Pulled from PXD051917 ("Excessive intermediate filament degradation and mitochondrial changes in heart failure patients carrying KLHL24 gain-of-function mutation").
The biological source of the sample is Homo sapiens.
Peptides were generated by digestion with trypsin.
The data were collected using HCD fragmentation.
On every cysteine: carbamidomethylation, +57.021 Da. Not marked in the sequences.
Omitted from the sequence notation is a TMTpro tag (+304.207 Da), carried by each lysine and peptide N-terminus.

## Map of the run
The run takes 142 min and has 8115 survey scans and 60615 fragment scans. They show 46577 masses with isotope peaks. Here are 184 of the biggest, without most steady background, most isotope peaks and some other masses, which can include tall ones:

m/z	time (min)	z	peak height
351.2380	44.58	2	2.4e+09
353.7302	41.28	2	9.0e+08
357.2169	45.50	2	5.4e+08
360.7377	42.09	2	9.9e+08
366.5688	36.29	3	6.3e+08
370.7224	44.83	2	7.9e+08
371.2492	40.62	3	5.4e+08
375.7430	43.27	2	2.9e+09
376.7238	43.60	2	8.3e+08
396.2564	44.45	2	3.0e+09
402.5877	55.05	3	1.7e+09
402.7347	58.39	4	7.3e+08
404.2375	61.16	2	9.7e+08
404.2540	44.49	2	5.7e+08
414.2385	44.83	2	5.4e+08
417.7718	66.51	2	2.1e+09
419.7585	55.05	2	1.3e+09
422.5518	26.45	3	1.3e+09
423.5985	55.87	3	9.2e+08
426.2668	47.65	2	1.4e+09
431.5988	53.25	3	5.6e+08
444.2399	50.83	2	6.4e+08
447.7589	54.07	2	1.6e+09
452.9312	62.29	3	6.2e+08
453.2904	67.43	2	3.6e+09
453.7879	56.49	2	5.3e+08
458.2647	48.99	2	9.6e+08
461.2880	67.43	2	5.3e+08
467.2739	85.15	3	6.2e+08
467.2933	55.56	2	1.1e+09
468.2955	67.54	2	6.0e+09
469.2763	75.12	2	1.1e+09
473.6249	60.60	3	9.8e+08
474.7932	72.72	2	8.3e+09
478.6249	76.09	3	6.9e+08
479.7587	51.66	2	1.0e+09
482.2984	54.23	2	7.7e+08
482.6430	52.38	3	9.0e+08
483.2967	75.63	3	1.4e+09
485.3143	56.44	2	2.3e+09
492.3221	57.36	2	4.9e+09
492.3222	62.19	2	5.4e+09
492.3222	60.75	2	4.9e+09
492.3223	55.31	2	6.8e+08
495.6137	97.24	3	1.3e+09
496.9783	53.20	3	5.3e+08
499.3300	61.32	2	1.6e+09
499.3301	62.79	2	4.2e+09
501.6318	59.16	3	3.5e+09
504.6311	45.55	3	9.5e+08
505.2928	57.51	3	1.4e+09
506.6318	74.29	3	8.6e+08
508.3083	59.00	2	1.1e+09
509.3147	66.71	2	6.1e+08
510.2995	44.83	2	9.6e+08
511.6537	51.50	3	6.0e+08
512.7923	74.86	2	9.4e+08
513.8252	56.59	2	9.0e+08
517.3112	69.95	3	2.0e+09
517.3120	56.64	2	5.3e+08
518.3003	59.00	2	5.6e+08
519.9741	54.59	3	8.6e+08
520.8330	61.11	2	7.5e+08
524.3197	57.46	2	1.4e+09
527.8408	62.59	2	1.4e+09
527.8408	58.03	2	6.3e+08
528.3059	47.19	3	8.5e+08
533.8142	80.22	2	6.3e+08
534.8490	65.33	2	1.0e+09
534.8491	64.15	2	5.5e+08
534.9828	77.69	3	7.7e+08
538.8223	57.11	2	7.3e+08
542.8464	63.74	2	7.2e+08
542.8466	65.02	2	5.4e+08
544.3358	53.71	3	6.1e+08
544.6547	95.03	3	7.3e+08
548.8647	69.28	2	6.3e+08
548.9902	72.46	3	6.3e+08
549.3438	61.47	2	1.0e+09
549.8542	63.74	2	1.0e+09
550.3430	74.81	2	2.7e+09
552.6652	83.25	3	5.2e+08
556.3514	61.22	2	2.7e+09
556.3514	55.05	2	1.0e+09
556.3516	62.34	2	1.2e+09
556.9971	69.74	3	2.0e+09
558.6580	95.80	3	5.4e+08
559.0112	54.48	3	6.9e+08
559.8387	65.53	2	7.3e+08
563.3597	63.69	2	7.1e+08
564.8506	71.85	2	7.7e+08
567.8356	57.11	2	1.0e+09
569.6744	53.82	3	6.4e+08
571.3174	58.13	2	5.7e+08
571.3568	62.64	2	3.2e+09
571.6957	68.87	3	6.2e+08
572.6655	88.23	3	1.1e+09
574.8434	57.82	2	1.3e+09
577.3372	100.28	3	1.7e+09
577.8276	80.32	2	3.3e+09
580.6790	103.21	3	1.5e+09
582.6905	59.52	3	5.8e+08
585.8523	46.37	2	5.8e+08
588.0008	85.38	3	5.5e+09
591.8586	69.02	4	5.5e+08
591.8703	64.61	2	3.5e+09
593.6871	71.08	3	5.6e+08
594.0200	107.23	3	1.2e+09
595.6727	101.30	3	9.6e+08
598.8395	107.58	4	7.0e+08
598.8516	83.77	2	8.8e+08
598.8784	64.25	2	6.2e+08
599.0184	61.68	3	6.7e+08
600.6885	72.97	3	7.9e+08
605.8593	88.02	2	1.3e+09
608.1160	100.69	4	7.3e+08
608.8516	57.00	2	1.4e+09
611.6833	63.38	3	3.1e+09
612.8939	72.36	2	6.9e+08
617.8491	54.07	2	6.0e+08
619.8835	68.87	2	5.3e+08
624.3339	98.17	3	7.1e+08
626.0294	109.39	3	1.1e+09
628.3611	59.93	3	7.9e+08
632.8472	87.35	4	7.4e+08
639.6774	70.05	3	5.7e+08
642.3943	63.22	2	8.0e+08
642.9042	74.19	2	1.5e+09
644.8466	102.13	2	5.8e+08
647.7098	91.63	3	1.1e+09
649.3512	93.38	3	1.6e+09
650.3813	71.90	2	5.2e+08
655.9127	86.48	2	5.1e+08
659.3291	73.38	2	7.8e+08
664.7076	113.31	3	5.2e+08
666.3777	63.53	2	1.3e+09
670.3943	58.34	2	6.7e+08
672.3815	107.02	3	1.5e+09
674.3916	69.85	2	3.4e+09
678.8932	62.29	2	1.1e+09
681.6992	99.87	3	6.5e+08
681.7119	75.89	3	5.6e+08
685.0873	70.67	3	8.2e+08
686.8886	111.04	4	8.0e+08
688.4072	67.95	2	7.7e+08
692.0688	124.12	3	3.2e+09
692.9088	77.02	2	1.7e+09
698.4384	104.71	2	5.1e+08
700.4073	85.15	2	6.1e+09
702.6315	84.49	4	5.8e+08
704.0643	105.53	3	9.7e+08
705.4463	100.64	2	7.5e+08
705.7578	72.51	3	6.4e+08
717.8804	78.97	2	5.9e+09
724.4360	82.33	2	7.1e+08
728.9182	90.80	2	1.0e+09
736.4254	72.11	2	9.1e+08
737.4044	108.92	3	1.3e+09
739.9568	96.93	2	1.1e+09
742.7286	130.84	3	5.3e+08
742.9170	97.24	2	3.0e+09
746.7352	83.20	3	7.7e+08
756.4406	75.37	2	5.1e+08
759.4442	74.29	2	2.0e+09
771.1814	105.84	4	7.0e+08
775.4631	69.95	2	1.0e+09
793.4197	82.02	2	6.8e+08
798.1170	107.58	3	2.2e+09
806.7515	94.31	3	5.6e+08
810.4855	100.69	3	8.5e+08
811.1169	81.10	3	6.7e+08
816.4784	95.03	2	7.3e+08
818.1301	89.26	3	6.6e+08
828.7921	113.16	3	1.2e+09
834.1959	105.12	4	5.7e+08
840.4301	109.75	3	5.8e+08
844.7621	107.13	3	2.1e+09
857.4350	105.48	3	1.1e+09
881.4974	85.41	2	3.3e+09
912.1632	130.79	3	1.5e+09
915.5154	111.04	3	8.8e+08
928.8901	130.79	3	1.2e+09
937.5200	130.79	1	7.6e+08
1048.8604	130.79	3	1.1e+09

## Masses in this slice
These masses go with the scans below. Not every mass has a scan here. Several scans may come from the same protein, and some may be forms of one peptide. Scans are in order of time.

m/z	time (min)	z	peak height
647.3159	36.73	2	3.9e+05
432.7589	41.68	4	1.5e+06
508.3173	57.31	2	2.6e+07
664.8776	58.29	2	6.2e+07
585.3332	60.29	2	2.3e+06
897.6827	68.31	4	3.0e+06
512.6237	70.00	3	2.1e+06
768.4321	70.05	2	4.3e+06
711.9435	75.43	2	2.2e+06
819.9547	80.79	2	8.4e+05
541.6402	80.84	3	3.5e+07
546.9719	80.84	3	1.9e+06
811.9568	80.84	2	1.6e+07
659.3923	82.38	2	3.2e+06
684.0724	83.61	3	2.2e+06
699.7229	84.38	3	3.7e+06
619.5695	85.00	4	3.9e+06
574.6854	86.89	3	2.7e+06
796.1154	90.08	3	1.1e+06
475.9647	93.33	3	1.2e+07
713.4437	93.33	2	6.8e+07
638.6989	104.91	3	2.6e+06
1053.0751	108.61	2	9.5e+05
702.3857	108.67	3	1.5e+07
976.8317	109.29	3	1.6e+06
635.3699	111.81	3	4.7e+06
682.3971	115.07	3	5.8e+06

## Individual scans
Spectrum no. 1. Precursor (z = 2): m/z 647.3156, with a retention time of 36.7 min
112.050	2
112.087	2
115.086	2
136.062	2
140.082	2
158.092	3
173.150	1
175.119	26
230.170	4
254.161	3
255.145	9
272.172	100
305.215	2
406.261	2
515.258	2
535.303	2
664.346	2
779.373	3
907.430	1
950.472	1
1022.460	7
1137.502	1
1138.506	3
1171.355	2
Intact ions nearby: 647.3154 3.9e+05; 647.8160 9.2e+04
Peaks accounted for: y1 +R at 175.119; y2 +P at 272.172; y4 +QD at 515.258; b1 +T at 406.261; b2 +E at 535.303; b3 +E at 664.346; b4 +D at 779.373; b5 +Q at 907.430; b6 +D at 1022.460; y1-NH3 at 158.092; y2-H2O at 254.161; y2-NH3 at 255.145; imm R-NH3 at 112.087; tag ion at 305.215
Proposed sequence: TEEDQDPR
Estimated confidence: 0.99
Protein: Midasin (MDN1, Q9NU22)

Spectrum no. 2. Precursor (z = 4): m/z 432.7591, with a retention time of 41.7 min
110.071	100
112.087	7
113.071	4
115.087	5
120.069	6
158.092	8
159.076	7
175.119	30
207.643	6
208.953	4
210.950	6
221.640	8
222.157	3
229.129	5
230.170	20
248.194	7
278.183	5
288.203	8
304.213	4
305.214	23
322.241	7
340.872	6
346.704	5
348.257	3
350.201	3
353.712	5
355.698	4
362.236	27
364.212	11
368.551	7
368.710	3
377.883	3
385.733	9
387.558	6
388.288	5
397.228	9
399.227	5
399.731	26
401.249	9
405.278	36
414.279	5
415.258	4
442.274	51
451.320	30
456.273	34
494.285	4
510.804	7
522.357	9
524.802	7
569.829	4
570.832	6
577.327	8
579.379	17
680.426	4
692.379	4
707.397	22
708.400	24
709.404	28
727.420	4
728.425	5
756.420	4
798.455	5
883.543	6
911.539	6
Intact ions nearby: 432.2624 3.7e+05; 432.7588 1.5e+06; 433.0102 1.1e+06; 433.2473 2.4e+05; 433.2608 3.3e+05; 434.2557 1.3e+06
Peaks accounted for: y1 +K at 451.320; y2 +A at 522.357; y3 +G at 579.379; y4 +T at 680.426; b3 +RHE at 727.420; b3++ at 364.212; b4 +A at 798.455; b4++ at 399.731; b5 +I at 911.539; b5++ at 456.273; b6++ +H at 524.802; b6+++ at 350.201; b3-H2O at 709.404; b3-NH3++ at 355.698; a5 at 883.543; imm H at 110.071; imm R-NH3 at 112.087; tag ion at 305.214
Proposed sequence: RHEAIHTGAK
Estimated confidence: 0.98
Protein: Myc-associated zinc finger protein (MAZ, P56270)

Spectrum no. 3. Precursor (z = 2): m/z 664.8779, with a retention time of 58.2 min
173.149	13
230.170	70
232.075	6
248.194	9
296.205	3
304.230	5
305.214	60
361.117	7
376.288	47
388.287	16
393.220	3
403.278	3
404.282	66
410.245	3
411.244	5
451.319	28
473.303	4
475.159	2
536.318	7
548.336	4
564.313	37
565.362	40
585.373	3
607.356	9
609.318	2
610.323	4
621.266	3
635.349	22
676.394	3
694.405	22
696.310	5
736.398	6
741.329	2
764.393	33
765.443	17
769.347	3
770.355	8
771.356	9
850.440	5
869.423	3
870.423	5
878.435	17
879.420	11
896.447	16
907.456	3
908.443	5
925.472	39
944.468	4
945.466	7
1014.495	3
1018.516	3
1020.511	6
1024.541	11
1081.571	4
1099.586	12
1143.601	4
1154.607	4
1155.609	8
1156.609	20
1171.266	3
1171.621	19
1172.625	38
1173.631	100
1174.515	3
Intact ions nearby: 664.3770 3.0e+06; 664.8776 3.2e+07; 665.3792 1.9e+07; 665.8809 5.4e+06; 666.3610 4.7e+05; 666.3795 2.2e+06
Peaks accounted for: y1 +K at 451.319; y3 +GG at 565.362; y4 +E at 694.405; b3 +CLG at 635.349; b4 +E at 764.393; b6 +GG at 878.435; y3-NH3 at 548.336; y4-H2O at 676.394; a3 at 607.356; a4 at 736.398; a6 at 850.440; tag ion at 305.214
Proposed sequence: CLGEGGK
Estimated confidence: 0.50
Close rivals: another sequence or form (confidence 0.50)
Protein: Midasin (MDN1, Q9NU22), if the peptide is right

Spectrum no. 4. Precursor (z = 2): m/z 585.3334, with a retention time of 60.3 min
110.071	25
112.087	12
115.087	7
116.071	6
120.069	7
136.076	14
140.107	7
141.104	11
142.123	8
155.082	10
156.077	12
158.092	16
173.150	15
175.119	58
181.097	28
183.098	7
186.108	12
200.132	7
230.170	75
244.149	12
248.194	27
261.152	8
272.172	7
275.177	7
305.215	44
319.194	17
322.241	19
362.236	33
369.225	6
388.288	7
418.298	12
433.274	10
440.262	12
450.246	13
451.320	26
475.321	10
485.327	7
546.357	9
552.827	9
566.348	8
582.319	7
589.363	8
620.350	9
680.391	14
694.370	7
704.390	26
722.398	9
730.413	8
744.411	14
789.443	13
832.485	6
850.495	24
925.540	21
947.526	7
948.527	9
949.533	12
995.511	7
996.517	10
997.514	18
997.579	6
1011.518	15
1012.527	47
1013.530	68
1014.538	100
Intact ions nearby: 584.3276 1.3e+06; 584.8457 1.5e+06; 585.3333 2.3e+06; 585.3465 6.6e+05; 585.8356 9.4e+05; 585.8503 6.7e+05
Peaks accounted for: y1 +R at 175.119; b1 +Q at 433.274; b2 +L at 546.357; b5 +TAN at 832.485; y1-NH3 at 158.092; imm R-NH3 at 112.087; imm Y at 136.076; tag ion at 305.215
Proposed sequence: QLTANYR
Estimated confidence: 0.90
Protein: TATA-binding protein-associated factor 172 (BTAF1, O14981)

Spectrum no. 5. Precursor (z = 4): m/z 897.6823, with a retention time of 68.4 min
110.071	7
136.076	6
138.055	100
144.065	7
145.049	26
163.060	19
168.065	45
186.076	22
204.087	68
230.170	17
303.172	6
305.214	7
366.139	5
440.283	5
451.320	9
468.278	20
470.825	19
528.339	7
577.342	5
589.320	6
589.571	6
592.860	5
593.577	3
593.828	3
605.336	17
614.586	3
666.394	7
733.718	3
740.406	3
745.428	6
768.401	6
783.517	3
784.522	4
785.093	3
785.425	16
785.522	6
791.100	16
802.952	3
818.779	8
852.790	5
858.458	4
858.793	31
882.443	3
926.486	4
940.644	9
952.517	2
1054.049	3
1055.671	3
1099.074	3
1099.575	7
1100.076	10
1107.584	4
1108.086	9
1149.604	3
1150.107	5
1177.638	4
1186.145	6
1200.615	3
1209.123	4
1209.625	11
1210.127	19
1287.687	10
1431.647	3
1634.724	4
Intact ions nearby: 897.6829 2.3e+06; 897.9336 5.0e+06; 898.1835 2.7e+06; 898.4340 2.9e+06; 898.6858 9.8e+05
Peaks accounted for: y1 +K at 451.320; y3 +GK at 940.644; y3++ at 470.825; y4 +D at 1055.671; y4++ at 528.339; y5++ +E at 592.860; y6++ +F at 666.394; y8++ +GT at 745.428; y11++ +HYN at 952.517; b1 +Y at 468.278; b2 +H at 605.336; b2++ at 303.172; b3 +Y at 768.401; b4 +N at 882.443; b9 at 1431.647; a1 at 440.283; a2 at 577.342; a3 at 740.406; HexNAc fragment oxonium at 138.055; HexNAc fragment oxonium at 144.065; HexNAc-2H2O oxonium at 168.065; HexNAc-H2O oxonium at 186.076; HexNAc oxonium at 204.087; HexHexNAc oxonium at 366.139; Y0++++ at 593.577; Y0+++ at 791.100; Y1+++ at 858.793; Y2+++ at 926.486; Y0++ at 1186.145; Y1++ at 1287.687; imm H at 110.071; imm Y at 136.076; tag ion at 305.214; Y0++++ iso1 at 593.828
Proposed sequence: YHYN[Glycan:HexNAc2Hex5]GTFEDGKK
Estimated confidence: 0.90
Protein: Peptidyl-prolyl cis-trans isomerase FKBP10 (FKBP10, Q96AY3)

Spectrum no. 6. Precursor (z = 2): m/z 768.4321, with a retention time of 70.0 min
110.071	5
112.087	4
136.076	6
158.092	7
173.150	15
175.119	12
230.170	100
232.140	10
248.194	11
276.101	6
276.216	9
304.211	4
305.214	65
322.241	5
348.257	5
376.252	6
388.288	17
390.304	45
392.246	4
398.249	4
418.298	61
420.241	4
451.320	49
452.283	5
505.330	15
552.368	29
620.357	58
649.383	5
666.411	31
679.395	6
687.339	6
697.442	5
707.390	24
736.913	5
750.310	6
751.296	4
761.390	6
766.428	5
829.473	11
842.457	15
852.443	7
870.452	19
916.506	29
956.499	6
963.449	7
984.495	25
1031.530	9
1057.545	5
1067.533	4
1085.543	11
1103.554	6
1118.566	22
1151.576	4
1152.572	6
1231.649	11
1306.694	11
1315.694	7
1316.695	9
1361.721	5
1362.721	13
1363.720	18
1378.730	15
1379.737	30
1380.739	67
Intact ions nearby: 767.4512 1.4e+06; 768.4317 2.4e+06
Peaks accounted for: y1 +K at 451.320; y2 +T at 552.368; y3 +N at 666.411; y4 +Y at 829.473; y5 +S at 916.506; y6 +D at 1031.530; y7 +S at 1118.566; b1 +I at 418.298; b2 +S at 505.330; b3 +D at 620.357; b4 +S at 707.390; b5 +Y at 870.452; b6 +N at 984.495; b7 +T at 1085.543; y3-NH3 at 649.383; b5-H2O at 852.443; b7-H2O at 1067.533; a1 at 390.304; a4 at 679.395; a5 at 842.457; a6 at 956.499; a7 at 1057.545; imm Y at 136.076; tag ion at 305.214
Proposed sequence: ISDSYNTK
Estimated confidence: 0.99
Protein: Isoform 6 of Titin (TTN, Q8WZ42-6)

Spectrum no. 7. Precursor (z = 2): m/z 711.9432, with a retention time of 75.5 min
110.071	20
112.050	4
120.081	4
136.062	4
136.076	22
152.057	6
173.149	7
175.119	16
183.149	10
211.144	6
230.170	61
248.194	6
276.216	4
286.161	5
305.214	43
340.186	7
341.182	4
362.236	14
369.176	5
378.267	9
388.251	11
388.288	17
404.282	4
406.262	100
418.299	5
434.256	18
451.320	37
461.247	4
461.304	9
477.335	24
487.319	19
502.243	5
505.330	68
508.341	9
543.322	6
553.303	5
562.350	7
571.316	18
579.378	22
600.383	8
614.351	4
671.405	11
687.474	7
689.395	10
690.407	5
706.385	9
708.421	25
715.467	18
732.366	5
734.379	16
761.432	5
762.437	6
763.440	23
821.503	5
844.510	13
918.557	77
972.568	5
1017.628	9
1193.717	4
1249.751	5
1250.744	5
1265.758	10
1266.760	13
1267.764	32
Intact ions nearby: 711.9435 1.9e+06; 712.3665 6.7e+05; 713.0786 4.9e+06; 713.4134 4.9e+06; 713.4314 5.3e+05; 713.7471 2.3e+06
Peaks accounted for: y1 +K at 451.320; y2 +Q at 579.378; y3 +E at 708.421; y4 +I at 821.503; y5 +P at 918.557; y6 +V at 1017.628; b1 +T at 406.262; b2 +V at 505.330; b4 +PI at 715.467; b5 +E at 844.510; b6 +Q at 972.568; y2-NH3 at 562.350; y3-H2O at 690.407; b2-H2O at 487.319; a1 at 378.267; a2 at 477.335; a4 at 687.474; internal PI-CO at 183.149; internal PI at 211.144; internal PIE at 340.186; tag ion at 305.214
Proposed sequence: TVPIEQK
Estimated confidence: 0.99
Protein: NEDD4-binding protein 1 (N4BP1, O75113)

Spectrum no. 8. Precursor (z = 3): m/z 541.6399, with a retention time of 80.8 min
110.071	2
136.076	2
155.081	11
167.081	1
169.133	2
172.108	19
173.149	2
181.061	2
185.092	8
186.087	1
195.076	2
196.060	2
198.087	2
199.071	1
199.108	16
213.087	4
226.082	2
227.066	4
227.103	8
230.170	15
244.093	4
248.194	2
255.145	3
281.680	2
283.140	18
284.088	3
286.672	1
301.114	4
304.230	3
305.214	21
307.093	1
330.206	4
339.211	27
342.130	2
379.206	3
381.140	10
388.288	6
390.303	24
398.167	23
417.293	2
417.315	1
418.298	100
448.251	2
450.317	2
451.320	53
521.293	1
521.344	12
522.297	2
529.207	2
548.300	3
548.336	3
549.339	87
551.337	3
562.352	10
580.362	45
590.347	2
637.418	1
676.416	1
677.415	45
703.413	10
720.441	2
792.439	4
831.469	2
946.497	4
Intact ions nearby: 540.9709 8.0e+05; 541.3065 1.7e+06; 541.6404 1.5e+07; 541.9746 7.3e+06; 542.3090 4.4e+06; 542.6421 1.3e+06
Peaks accounted for: y1 +K at 451.320; y2 +E at 580.362; y3 +P at 677.415; y3++ at 339.211; y4 +D at 792.439; b1 +L at 418.298; b2 +M at 549.339; b4 +PG at 703.413; b5 +Q at 831.469; b6 +D at 946.497; y2-H2O at 562.352; y2-H2O++ at 281.680; y3-H2O++ at 330.206; a1 at 390.303; a2 at 521.344; internal PG at 155.081; internal DP-CO at 185.092; internal GQ at 186.087; internal PE-CO at 199.108; internal DP at 213.087; internal PE at 227.103; internal QD at 244.093; internal PGQ at 283.140; internal GQD at 301.114; internal DPE at 342.130; internal PGQD at 398.167; tag ion at 305.214
Proposed sequence: LMPGQDPEK
Estimated confidence: 0.99
Protein: Peptidyl-prolyl cis-trans isomerase FKBP10 (FKBP10, Q96AY3)

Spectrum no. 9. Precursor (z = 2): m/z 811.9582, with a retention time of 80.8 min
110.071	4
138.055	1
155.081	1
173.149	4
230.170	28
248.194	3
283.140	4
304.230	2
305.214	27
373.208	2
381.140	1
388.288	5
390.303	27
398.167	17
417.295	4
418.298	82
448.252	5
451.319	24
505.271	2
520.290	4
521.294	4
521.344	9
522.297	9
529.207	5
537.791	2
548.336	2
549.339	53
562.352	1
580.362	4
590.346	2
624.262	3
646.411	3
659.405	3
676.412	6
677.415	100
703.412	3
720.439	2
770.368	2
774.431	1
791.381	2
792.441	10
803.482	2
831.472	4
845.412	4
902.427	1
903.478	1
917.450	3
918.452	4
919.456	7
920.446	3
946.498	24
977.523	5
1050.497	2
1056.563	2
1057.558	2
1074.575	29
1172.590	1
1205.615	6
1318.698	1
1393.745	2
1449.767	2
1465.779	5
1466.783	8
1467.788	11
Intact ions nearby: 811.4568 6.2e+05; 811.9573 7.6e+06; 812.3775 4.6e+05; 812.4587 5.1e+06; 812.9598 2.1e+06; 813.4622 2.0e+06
Same neutral mass as scan 8, in a different charge state and at about the same time. The peaks in common include that scan's b2, b4, b5, b6, y1, y2, y3 and y4.
Peaks accounted for: y1 +K at 451.319; y2 +E at 580.362; y3 +P at 677.415; y4 +D at 792.441; y6 +GQ at 977.523; y7 +P at 1074.575; y7++ at 537.791; y8 +M at 1205.615; b1 +L at 418.298; b2 +M at 549.339; b4 +PG at 703.412; b5 +Q at 831.472; b6 +D at 946.498; b8 +PE at 1172.590; y2-H2O at 562.352; y3-H2O at 659.405; y4-H2O at 774.431; y5-NH3 at 903.478; y7-H2O at 1056.563; a1 at 390.303; a2 at 521.344; a5 at 803.482; internal PG at 155.081; internal PGQ at 283.140; internal PGQD at 398.167; internal PGQDPE at 624.262; tag ion at 305.214; y7-H2O iso1 at 1057.558
Proposed sequence: LMPGQDPEK
Estimated confidence: 0.99
Protein: Peptidyl-prolyl cis-trans isomerase FKBP10 (FKBP10, Q96AY3)

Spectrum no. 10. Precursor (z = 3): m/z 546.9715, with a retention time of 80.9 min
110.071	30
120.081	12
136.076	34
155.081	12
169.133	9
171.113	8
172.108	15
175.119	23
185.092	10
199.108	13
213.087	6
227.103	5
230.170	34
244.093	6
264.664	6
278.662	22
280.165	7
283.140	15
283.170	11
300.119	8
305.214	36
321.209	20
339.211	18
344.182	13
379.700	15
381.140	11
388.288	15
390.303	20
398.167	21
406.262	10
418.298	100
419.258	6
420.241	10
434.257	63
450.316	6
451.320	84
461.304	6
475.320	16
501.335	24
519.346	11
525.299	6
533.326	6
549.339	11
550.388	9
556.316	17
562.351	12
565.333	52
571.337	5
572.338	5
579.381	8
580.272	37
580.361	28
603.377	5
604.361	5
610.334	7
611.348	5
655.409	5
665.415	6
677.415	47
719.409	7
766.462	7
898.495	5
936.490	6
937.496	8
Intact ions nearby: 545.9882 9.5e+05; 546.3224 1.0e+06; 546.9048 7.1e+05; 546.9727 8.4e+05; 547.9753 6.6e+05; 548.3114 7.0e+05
Relative to scan 9, this peptide measures about 15.99 Da heavier. The peaks in common include that scan's b1, y1, y2 and y3. Shifted by that mass: that scan's b2 to 565.333, b4 to 719.409.
Peaks accounted for: y1 +K at 451.320; y2 +E at 580.361; y3 +P at 677.415; y3++ at 339.211; b1 +L at 418.298; b2 +M[Oxidation] at 565.333; b4 +PG at 719.409; y2-H2O at 562.351; b2-CH4SO at 501.335; b4-CH4SO at 655.409; b6-CH4SO at 898.495; a1 at 390.303; internal PGQ at 283.140; internal PGQD at 398.167; tag ion at 305.214
Proposed sequence: LM[Oxidation]PGQDPEK
Estimated confidence: 0.99
Protein: Peptidyl-prolyl cis-trans isomerase FKBP10 (FKBP10, Q96AY3)

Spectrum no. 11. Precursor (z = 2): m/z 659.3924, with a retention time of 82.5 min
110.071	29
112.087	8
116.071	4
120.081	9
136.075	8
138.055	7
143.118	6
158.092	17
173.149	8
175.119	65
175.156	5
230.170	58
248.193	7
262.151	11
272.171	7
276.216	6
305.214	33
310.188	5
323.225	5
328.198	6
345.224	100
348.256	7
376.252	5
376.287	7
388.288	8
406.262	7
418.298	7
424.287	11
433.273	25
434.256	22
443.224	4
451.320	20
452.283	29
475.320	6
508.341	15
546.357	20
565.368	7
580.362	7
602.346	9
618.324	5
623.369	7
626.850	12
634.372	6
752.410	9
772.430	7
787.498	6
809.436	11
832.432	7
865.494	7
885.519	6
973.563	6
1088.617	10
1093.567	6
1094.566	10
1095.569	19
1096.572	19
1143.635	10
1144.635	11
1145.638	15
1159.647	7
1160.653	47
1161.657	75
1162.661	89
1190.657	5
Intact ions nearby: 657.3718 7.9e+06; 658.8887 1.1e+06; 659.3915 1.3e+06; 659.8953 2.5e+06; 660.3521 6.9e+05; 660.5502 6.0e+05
Peaks accounted for: y1 +R at 175.119; y3 +GL at 345.224; y7 at 772.430; y8 +I at 885.519; b1 +Q at 433.273; b2 +I at 546.357; b4 +LQ at 787.498; b6 +AD at 973.563; y1-NH3 at 158.092; y3-NH3 at 328.198; y4-NH3 at 443.224; y8-H2O++ at 434.256; imm R-NH3 at 112.087; tag ion at 305.214
Proposed sequence: QILQADGLR
Estimated confidence: 0.98
Protein: Solute carrier family 25 member 44 (SLC25A44, Q96H78)

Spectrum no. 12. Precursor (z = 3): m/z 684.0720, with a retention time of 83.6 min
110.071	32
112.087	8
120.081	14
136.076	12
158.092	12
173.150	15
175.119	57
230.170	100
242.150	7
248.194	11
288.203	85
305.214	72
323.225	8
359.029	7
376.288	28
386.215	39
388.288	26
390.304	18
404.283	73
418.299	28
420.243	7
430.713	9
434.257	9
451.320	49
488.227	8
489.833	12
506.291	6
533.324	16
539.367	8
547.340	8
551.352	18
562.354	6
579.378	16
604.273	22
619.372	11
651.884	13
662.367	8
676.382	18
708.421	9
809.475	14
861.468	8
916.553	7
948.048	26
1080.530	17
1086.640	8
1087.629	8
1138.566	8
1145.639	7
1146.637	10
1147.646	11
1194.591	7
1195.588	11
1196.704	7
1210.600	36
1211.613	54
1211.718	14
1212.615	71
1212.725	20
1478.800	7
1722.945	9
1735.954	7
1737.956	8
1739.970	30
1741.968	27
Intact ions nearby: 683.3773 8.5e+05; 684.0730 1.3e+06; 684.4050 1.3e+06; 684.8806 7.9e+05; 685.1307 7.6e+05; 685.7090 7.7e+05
Peaks accounted for: y1 +K at 451.320; y2 +Q at 579.378; y3 +E at 708.421; y4 +T at 809.475; b1 +I at 418.299; b2 +D at 533.324; b3 +E at 662.367; y2-NH3 at 562.354; a1 at 390.304; imm F at 120.081; tag ion at 305.214
Proposed sequence: IDEFKTEQK
Estimated confidence: 0.90
Protein: Isoform 6 of Titin (TTN, Q8WZ42-6)

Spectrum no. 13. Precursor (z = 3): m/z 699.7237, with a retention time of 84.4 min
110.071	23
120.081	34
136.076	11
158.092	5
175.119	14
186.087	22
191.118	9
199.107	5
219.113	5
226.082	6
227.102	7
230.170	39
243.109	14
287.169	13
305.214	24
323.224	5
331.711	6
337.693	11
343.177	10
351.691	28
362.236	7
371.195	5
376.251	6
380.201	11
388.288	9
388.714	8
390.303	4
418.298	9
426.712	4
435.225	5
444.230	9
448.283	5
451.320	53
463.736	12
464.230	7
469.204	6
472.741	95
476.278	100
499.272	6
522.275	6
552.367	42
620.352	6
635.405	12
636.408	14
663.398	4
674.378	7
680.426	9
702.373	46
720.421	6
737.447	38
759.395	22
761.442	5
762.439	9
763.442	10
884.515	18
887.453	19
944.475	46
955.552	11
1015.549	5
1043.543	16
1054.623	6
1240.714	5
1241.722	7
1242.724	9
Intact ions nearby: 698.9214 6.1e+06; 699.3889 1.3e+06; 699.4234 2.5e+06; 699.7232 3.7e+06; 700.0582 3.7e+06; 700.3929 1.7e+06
Peaks accounted for: y1 +K at 451.320; y2 +T at 552.367; y3 +Q at 680.426; y4 +G at 737.447; y5 +F at 884.515; y6 +A at 955.552; y7 +V at 1054.623; b1 +G at 362.236; b2 +N at 476.278; b4 +PE at 702.373; b5 +G at 759.395; b6 +Q at 887.453; b7 +G at 944.475; b8 +V at 1043.543; y3-NH3 at 663.398; y3-H2O++ at 331.711; y4-NH3 at 720.421; a2 at 448.283; a4 at 674.378; a8 at 1015.549; internal GQ-CO at 158.092; internal GQ at 186.087; internal AF-CO at 191.118; internal PE-CO at 199.107; internal AF at 219.113; internal PE at 227.102; internal GQG at 243.109; internal PEGQG at 469.204; imm F at 120.081; tag ion at 305.214
Proposed sequence: GNPEGQGVVAFGQTK
Estimated confidence: 0.99
Protein: Solute carrier family 25 member 44 (SLC25A44, Q96H78)

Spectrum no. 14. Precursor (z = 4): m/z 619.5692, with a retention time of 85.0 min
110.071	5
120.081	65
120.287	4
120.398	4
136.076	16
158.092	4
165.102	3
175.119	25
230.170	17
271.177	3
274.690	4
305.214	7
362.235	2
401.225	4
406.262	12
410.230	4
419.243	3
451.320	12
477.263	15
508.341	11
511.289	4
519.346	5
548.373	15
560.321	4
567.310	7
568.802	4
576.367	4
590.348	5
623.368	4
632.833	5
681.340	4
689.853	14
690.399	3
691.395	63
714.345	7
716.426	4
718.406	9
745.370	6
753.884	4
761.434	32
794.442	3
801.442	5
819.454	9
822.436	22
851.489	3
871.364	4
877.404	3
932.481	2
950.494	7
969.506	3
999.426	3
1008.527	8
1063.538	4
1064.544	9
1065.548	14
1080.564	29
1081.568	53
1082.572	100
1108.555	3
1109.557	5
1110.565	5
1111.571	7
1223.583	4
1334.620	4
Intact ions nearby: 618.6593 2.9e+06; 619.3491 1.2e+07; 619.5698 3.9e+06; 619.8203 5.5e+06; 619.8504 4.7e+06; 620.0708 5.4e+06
Peaks accounted for: y1 +K at 451.320; y2 +G at 508.341; y3 +D at 623.368; y6++ +RNQ at 511.289; y7++ +D at 568.802; y8++ +Q at 632.833; y9++ +N at 689.853; y10++ +Q at 753.884; b1 +T at 406.262; b2 +I at 519.346; b3 +G at 576.367; b4 +D at 691.395; b5 +M at 822.436; b6 +F at 969.506; y9-NH3++ at 681.340; y10-NH3++ at 745.370; a3 at 548.373; a5 at 794.442; imm F at 120.081; tag ion at 305.214
Proposed sequence: TIGDMFQNQDRNQDGK
Estimated confidence: 0.99
Protein: Peptidyl-prolyl cis-trans isomerase FKBP10 (FKBP10, Q96AY3)
Probably mixed in: GDLQTMLR (2+), giving y1 at 175.119; y3 at 419.243; b2 at 477.263; b3 at 590.348; b4 at 718.406; y6 at 761.434; b5 at 819.454; b6 at 950.494

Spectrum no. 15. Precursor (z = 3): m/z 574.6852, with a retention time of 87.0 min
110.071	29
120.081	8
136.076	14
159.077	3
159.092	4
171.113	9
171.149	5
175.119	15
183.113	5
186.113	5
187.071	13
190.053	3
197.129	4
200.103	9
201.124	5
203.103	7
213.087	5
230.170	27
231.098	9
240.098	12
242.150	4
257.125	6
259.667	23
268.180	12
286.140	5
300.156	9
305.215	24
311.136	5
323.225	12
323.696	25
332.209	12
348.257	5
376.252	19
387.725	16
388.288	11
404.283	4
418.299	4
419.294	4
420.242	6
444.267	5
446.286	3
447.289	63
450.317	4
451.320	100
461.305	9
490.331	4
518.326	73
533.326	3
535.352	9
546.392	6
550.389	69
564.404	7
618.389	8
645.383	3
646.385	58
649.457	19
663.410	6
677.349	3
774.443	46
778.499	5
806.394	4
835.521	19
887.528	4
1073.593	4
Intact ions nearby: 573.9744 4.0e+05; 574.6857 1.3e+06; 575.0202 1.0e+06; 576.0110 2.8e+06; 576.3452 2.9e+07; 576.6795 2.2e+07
Peaks accounted for: y1 +K at 451.320; y2 +V at 550.389; y3 +V at 649.457; y4 +E at 778.499; y5 +G at 835.521; b1 +A at 376.252; b2 +A at 447.289; b3 +A at 518.326; b4 +Q at 646.385; b5 +Q at 774.443; b6 +L at 887.528; b8 +GE at 1073.593; a1 at 348.257; a2 at 419.294; a3 at 490.331; a4 at 618.389; internal GE-CO at 159.077; internal LG at 171.113; internal GE at 187.071; internal AQ at 200.103; internal QL at 242.150; internal QQ at 257.125; internal GEV at 286.140; internal LGE at 300.156; tag ion at 305.215
Proposed sequence: AAAQQLGEVVK
Estimated confidence: 0.99
Protein: TATA-binding protein-associated factor 172 (BTAF1, O14981)

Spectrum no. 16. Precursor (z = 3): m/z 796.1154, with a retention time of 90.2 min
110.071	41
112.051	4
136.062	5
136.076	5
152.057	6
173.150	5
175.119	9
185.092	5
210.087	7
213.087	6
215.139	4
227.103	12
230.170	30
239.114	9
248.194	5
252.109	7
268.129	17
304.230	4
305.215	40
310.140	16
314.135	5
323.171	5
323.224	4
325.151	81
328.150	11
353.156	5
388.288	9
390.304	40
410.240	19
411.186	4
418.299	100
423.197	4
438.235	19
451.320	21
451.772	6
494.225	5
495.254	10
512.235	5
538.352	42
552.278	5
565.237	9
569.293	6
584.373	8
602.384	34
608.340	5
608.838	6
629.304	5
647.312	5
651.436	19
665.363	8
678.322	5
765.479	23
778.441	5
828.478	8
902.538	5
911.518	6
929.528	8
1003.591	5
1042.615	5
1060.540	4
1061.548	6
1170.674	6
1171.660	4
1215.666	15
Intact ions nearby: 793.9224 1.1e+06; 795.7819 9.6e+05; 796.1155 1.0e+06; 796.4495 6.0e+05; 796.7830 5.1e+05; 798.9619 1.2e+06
Peaks accounted for: y1 +K at 451.320; y2 +S at 538.352; y3 +I at 651.436; y4 +N at 765.479; y5 +H at 902.538; y5++ at 451.772; y6 +T at 1003.591; y8 +PD at 1215.666; y8++ at 608.340; b1 +I at 418.299; b3 +PS at 602.384; b5 +PE at 828.478; b6 +T at 929.528; b7 +L at 1042.615; b8 +Q at 1170.674; b3-H2O at 584.373; b6-H2O at 911.518; a1 at 390.304; internal PS at 185.092; internal PD at 213.087; internal TL at 215.139; internal PE at 227.103; internal TH at 239.114; internal HN at 252.109; internal PET-H2O at 310.140; internal SPE at 314.135; internal PET at 328.150; internal THN at 353.156; internal PSPE at 411.186; internal PSPET at 512.235; internal PDTHN at 565.237; internal PETLQ at 569.293; internal PDTHNI at 678.322; imm H at 110.071; tag ion at 305.215; y8++ iso1 at 608.838
Proposed sequence: IPSPETLQPDTHNISK with an M+1 precursor
Estimated confidence: 0.99
Protein: Isoform 6 of Titin (TTN, Q8WZ42-6)

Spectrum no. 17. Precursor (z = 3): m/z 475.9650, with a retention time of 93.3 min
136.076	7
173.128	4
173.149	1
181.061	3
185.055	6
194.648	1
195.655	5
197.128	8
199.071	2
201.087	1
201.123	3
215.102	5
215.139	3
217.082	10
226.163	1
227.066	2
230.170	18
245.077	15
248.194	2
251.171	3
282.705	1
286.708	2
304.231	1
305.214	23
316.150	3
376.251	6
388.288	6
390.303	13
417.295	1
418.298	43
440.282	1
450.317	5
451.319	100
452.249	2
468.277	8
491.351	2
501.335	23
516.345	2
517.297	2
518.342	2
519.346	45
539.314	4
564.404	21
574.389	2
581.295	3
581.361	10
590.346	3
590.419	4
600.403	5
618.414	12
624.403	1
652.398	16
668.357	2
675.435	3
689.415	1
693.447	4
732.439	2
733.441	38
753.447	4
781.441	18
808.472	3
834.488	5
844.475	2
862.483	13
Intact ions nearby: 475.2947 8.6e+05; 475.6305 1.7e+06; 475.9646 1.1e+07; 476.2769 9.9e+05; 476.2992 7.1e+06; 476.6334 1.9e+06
Peaks accounted for: y1 +K at 451.319; y1++ at 226.163; y2 +L at 564.404; y2++ at 282.705; y3 +E at 693.447; y4 +D at 808.472; b1 +I at 418.298; b2 +T at 519.346; b3 +V at 618.414; b4 +D at 733.441; b5 +E at 862.483; y3-H2O at 675.435; b2-H2O at 501.335; b3-H2O at 600.403; b5-H2O at 844.475; a1 at 390.303; a2 at 491.351; a3 at 590.419; a5 at 834.488; internal TV-CO at 173.128; internal TV at 201.123; internal VD at 215.102; internal DE-CO at 217.082; internal DE-H2O at 227.066; internal DE at 245.077; internal TVD at 316.150; tag ion at 305.214
Proposed sequence: ITVDELK
Estimated confidence: 0.90
Close rivals: LTVDELK (confidence 0.10)
The I/L forms fit the peaks equally well.
Protein: Peptidyl-prolyl cis-trans isomerase FKBP10 (FKBP10, Q96AY3) (or a close relative)

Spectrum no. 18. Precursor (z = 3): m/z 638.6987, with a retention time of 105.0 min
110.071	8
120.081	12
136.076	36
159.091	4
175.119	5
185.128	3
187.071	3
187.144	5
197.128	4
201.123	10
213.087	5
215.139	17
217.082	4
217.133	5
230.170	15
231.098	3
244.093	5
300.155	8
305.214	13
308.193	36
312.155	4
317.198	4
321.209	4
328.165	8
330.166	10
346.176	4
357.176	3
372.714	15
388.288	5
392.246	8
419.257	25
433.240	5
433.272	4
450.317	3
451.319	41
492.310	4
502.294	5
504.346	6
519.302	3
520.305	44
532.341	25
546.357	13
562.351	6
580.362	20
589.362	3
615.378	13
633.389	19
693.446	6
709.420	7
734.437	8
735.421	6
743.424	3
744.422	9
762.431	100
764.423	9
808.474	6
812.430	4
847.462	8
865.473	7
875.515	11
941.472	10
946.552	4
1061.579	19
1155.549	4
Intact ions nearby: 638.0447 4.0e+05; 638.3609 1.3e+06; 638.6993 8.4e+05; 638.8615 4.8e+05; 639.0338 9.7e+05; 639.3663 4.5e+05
Peaks accounted for: y1 +K at 451.319; y2 +E at 580.362; y3 +L at 693.446; y4 +D at 808.474; b1 +S at 392.246; b2 +Q at 520.305; b4 +PF at 764.423; b5 +T at 865.473; y2-H2O at 562.351; b2-H2O at 502.294; b5-H2O at 847.462; a2 at 492.310; a3 at 589.362; internal PFT-H2O at 328.165; internal PFT at 346.176; internal LQD at 357.176; imm F at 120.081; tag ion at 305.214
Proposed sequence: SQPFTLQDLEK
Estimated confidence: 0.99
Protein: Midasin (MDN1, Q9NU22)

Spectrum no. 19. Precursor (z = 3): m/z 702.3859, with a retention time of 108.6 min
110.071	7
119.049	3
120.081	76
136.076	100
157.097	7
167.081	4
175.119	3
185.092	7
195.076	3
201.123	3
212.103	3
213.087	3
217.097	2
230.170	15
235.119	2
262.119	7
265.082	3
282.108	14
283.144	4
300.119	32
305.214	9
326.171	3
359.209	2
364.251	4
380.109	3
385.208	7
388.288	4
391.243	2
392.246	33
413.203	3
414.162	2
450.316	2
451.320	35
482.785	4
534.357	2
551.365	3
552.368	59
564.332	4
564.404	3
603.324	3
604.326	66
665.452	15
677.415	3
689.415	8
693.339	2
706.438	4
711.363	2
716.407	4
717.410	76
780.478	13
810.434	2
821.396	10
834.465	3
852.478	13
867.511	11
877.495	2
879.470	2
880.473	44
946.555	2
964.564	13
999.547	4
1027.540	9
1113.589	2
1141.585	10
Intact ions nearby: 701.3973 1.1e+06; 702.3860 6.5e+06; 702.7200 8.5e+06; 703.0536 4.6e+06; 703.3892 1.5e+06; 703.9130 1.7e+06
Peaks accounted for: y1 +K at 451.320; y2 +T at 552.368; y3 +I at 665.452; y4 +D at 780.478; y5 +S at 867.511; y6 +P at 964.564; y6++ at 482.785; b1 +S at 392.246; b3 +PD at 604.326; b4 +L at 717.410; b5 +Y at 880.473; b6 +F at 1027.540; b7 +N at 1141.585; y2-H2O at 534.357; y6-H2O at 946.555; a1 at 364.251; a4 at 689.415; a5 at 852.478; a6 at 999.547; a7 at 1113.589; internal PS-CO at 157.097; internal PS-H2O at 167.081; internal PS at 185.092; internal NP at 212.103; internal PD at 213.087; internal FN at 262.119; internal PSD-H2O at 282.108; internal PSD at 300.119; internal PDL at 326.171; internal PSDI at 413.203; internal NPSD at 414.162; imm F at 120.081; imm Y at 136.076; tag ion at 305.214
Proposed sequence: SPDLYFNPSDITK
Estimated confidence: 0.99
Protein: Isoform 6 of Titin (TTN, Q8WZ42-6)

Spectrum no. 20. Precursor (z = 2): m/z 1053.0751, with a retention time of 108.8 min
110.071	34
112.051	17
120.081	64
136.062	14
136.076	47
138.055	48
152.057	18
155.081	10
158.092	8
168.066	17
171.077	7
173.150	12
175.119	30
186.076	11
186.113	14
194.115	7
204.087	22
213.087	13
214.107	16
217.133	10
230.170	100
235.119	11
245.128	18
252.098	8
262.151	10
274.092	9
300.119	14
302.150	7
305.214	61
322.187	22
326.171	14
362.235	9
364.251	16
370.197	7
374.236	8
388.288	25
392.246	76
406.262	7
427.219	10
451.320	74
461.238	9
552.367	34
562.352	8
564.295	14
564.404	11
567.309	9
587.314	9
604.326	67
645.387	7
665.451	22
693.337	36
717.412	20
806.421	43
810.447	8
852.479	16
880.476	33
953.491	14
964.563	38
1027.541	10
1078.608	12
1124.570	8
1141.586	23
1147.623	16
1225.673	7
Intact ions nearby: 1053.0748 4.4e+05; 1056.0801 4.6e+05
Same neutral mass as scan 19, in a different charge state and at about the same time. Shared peaks include scan 19's b4, b5, b6, b7, y1, y2, y3 and y6.
Peaks accounted for: y1 +K at 451.320; y2 +T at 552.367; y3 +I at 665.451; y6 +PSD at 964.563; y7 +N at 1078.608; y8 +F at 1225.673; b1 +S at 392.246; b3 +PD at 604.326; b4 +L at 717.412; b5 +Y at 880.476; b6 +F at 1027.541; b7 +N at 1141.586; a1 at 364.251; a5 at 852.479; internal PSD at 300.119; internal PDL at 326.171; imm F at 120.081; imm Y at 136.076; tag ion at 305.214
Proposed sequence: SPDLYFNPSDITK
Estimated confidence: 0.99
Protein: Isoform 6 of Titin (TTN, Q8WZ42-6)
Probably mixed in: GSDELFSTCVTNGPFIMSSNSASAANGNDSKK (4+), giving b3 at 564.295; b4 at 693.337; b5 at 806.421; b6 at 953.491

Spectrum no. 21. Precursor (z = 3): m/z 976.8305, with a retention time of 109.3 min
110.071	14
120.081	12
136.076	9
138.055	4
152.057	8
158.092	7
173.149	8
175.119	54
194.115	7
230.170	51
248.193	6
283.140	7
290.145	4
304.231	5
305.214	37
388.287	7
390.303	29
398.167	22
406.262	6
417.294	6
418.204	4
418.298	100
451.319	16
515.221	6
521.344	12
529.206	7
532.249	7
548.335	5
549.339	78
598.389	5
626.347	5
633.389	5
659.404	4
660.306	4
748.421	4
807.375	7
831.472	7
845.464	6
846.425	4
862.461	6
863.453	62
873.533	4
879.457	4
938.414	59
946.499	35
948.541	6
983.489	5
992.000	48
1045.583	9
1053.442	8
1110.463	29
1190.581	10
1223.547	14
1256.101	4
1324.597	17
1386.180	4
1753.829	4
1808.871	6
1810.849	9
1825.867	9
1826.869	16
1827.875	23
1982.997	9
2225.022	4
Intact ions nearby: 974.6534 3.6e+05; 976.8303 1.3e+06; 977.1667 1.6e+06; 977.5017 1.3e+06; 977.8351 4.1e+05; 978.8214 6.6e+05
Relative to scan 9, the neutral mass is about 1305.57 Da heavier. Recurring here: scan 9's b1, b2, b5 and b6. Moved by the same mass, divided by the ion's charge: scan 9's y3 to 1982.997 (y14 here), y7++ to 1190.581 (y18++ here).
Peaks accounted for: y1 +R at 175.119; y2 +D at 290.145; y3 +Q at 418.204; y4 +N at 532.249; y5 +Q at 660.306; y6 +F at 807.375; y7 +M at 938.414; y8 +D at 1053.442; y9 +G at 1110.463; y10 +I at 1223.547; y11 +T at 1324.597; y14 +PEK at 1982.997; y14++ at 992.000; y18++ at 1190.581; y19++ +M at 1256.101; b1 +L at 418.298; b2 +M at 549.339; b5 +PGQ at 831.472; b6 +D at 946.499; y1-NH3 at 158.092; y4-NH3 at 515.221; y14-NH3++ at 983.489; a1 at 390.303; a2 at 521.344; internal PGQ at 283.140; internal PGQD at 398.167; internal PEK at 659.404; internal PEKTI at 873.533; imm F at 120.081; tag ion at 305.214
Proposed sequence: LMPGQDPEKTIGDMFQNQDR
Estimated confidence: 0.99
Protein: Peptidyl-prolyl cis-trans isomerase FKBP10 (FKBP10, Q96AY3)

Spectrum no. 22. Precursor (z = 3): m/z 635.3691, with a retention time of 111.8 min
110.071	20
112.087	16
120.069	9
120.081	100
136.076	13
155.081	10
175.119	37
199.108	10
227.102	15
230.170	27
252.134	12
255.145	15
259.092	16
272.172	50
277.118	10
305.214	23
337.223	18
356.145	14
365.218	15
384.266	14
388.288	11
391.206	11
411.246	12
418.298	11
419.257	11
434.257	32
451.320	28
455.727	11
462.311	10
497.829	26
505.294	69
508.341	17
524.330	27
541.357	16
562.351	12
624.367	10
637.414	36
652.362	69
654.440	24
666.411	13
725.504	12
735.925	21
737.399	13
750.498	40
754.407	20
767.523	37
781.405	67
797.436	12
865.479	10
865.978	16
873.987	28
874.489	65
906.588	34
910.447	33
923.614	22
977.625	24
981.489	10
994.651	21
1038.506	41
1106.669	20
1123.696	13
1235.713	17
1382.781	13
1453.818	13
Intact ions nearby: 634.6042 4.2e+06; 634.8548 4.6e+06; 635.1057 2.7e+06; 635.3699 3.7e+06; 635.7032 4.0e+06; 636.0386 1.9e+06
Peaks accounted for: y1 +R at 175.119; y2 +P at 272.172; y4 +LR at 541.357; y5 +L at 654.440; y6 +L at 767.523; y6++ at 384.266; y8 +GV at 923.614; y8++ at 462.311; y9 +A at 994.651; y9++ at 497.829; y10 +E at 1123.696; y10++ at 562.351; y13++ +AFE at 735.925; b1 +E at 434.257; b2 +A at 505.294; b3 +F at 652.362; b4 +E at 781.405; b5 +E at 910.447; b6 +A at 981.489; b7 +G at 1038.506; y2-NH3 at 255.145; y3-NH3 at 411.246; y4-NH3 at 524.330; y5-NH3 at 637.414; y6-NH3 at 750.498; y8-NH3 at 906.588; y9-NH3 at 977.625; y10-NH3 at 1106.669; y11-NH3 at 1235.713; y12-NH3 at 1382.781; y13-NH3 at 1453.818; a3 at 624.367; internal EE at 259.092; internal FE at 277.118; imm R-NH3 at 112.087; imm F at 120.081; tag ion at 305.214
Proposed sequence: EAFEEAGVLLLRPR
Estimated confidence: 0.99
Protein: Acyl-coenzyme A diphosphatase NUDT19 (NUDT19, A8MXV4)

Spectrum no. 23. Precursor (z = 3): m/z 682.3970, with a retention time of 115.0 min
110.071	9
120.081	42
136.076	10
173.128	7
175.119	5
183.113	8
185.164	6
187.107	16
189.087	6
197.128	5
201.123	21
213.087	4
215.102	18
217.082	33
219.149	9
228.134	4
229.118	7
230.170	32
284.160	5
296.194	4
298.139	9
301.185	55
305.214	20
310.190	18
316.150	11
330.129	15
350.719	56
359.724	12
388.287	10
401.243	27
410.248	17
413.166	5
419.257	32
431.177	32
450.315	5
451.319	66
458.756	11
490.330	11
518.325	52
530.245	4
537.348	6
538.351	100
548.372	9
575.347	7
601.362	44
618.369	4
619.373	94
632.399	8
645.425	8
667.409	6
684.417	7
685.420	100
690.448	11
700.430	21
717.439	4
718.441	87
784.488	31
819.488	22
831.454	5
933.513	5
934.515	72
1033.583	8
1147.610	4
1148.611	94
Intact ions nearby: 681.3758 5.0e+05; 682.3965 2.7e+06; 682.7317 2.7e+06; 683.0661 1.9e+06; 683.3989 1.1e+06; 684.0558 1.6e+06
Peaks accounted for: y1 +K at 451.319; y2 +S at 538.351; y3 +F at 685.420; y4 +V at 784.488; b1 +N at 419.257; b2 +V at 518.325; b3 +T at 619.373; b4 +V at 718.441; b5 +T at 819.488; b6 +D at 934.515; b7 +V at 1033.583; b8 +D at 1148.611; y3-H2O at 667.409; b3-H2O at 601.362; b4-H2O at 700.430; a2 at 490.330; a4 at 690.448; internal VT-CO at 173.128; internal VT-H2O at 183.113; internal DV-CO at 187.107; internal TD-CO at 189.087; internal VT at 201.123; internal DV at 215.102; internal TD at 217.082; internal DI at 229.118; internal VTD-H2O at 298.139; internal VTD at 316.150; internal DVD at 330.129; internal TDVD at 431.177; imm F at 120.081; tag ion at 305.214
Proposed sequence: NVTVTDVDIVFSK
Estimated confidence: 0.99
Protein: Tubulin polymerization-promoting protein (TPPP, O94811)

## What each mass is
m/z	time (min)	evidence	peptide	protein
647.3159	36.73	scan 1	TEEDQDPR	MDN1
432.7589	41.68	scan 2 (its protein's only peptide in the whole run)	RHEAIHTGAK	MAZ (rests on one peptide)
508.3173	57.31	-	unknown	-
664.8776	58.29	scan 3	CLGEGGK (uncertain)	MDN1, if the peptide is right
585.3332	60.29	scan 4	QLTANYR	BTAF1
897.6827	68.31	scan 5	YHYN[Glycan:HexNAc2Hex5]GTFEDGKK	FKBP10
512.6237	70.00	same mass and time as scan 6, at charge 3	ISDSYNTK	TTN
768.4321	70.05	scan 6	ISDSYNTK	TTN
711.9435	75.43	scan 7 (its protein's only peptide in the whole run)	TVPIEQK	N4BP1 (rests on one peptide)
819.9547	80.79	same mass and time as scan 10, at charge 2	LM[Oxidation]PGQDPEK	FKBP10
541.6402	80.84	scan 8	LMPGQDPEK	FKBP10
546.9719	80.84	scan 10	LM[Oxidation]PGQDPEK	FKBP10
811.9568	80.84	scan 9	LMPGQDPEK	FKBP10
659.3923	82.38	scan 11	QILQADGLR	SLC25A44
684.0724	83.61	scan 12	IDEFKTEQK	TTN
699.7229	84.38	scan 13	GNPEGQGVVAFGQTK	SLC25A44
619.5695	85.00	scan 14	TIGDMFQNQDRNQDGK	FKBP10
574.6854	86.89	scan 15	AAAQQLGEVVK	BTAF1
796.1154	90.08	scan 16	IPSPETLQPDTHNISK with an M+1 precursor	TTN
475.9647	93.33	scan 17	ITVDELK	FKBP10 (or a close relative)
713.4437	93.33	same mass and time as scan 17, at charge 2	ITVDELK	FKBP10 (or a close relative)
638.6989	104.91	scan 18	SQPFTLQDLEK	MDN1
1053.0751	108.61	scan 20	SPDLYFNPSDITK	TTN
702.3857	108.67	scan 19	SPDLYFNPSDITK	TTN
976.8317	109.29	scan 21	LMPGQDPEKTIGDMFQNQDR	FKBP10
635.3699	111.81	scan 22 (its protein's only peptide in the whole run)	EAFEEAGVLLLRPR	NUDT19 (rests on one peptide)
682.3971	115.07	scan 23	NVTVTDVDIVFSK	TPPP

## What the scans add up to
- Scans 1 and 18: 2 peptides of Midasin (MDN1, Q9NU22). These scans cover residues 2478-2488 and 5234-5241 of its 5596 residues. Scan 3 may belong here too.
- Scans 4 and 15: 2 peptides of TATA-binding protein-associated factor 172 (BTAF1, O14981). These scans cover residues 24-34 and 1422-1428 of its 1849 residues.
- Scans 5, 8, 9, 10, 14, 17 and 21: 5 peptides of Peptidyl-prolyl cis-trans isomerase FKBP10 (FKBP10, Q96AY3). These scans cover residues 67-78 and 537-568 of its 582 residues. 1 of the peptides could also come from a close relative.
- Scans 6, 12, 16, 19 and 20: 4 peptides of Isoform 6 of Titin (TTN, Q8WZ42-6). These scans cover residues 3916-3924, 4427-4434, 4649-4664 and 5002-5014 of its 5604 residues.
- Scans 11 and 13: 2 peptides of Solute carrier family 25 member 44 (SLC25A44, Q96H78). These scans cover residues 153-167 and 172-180 of its 314 residues.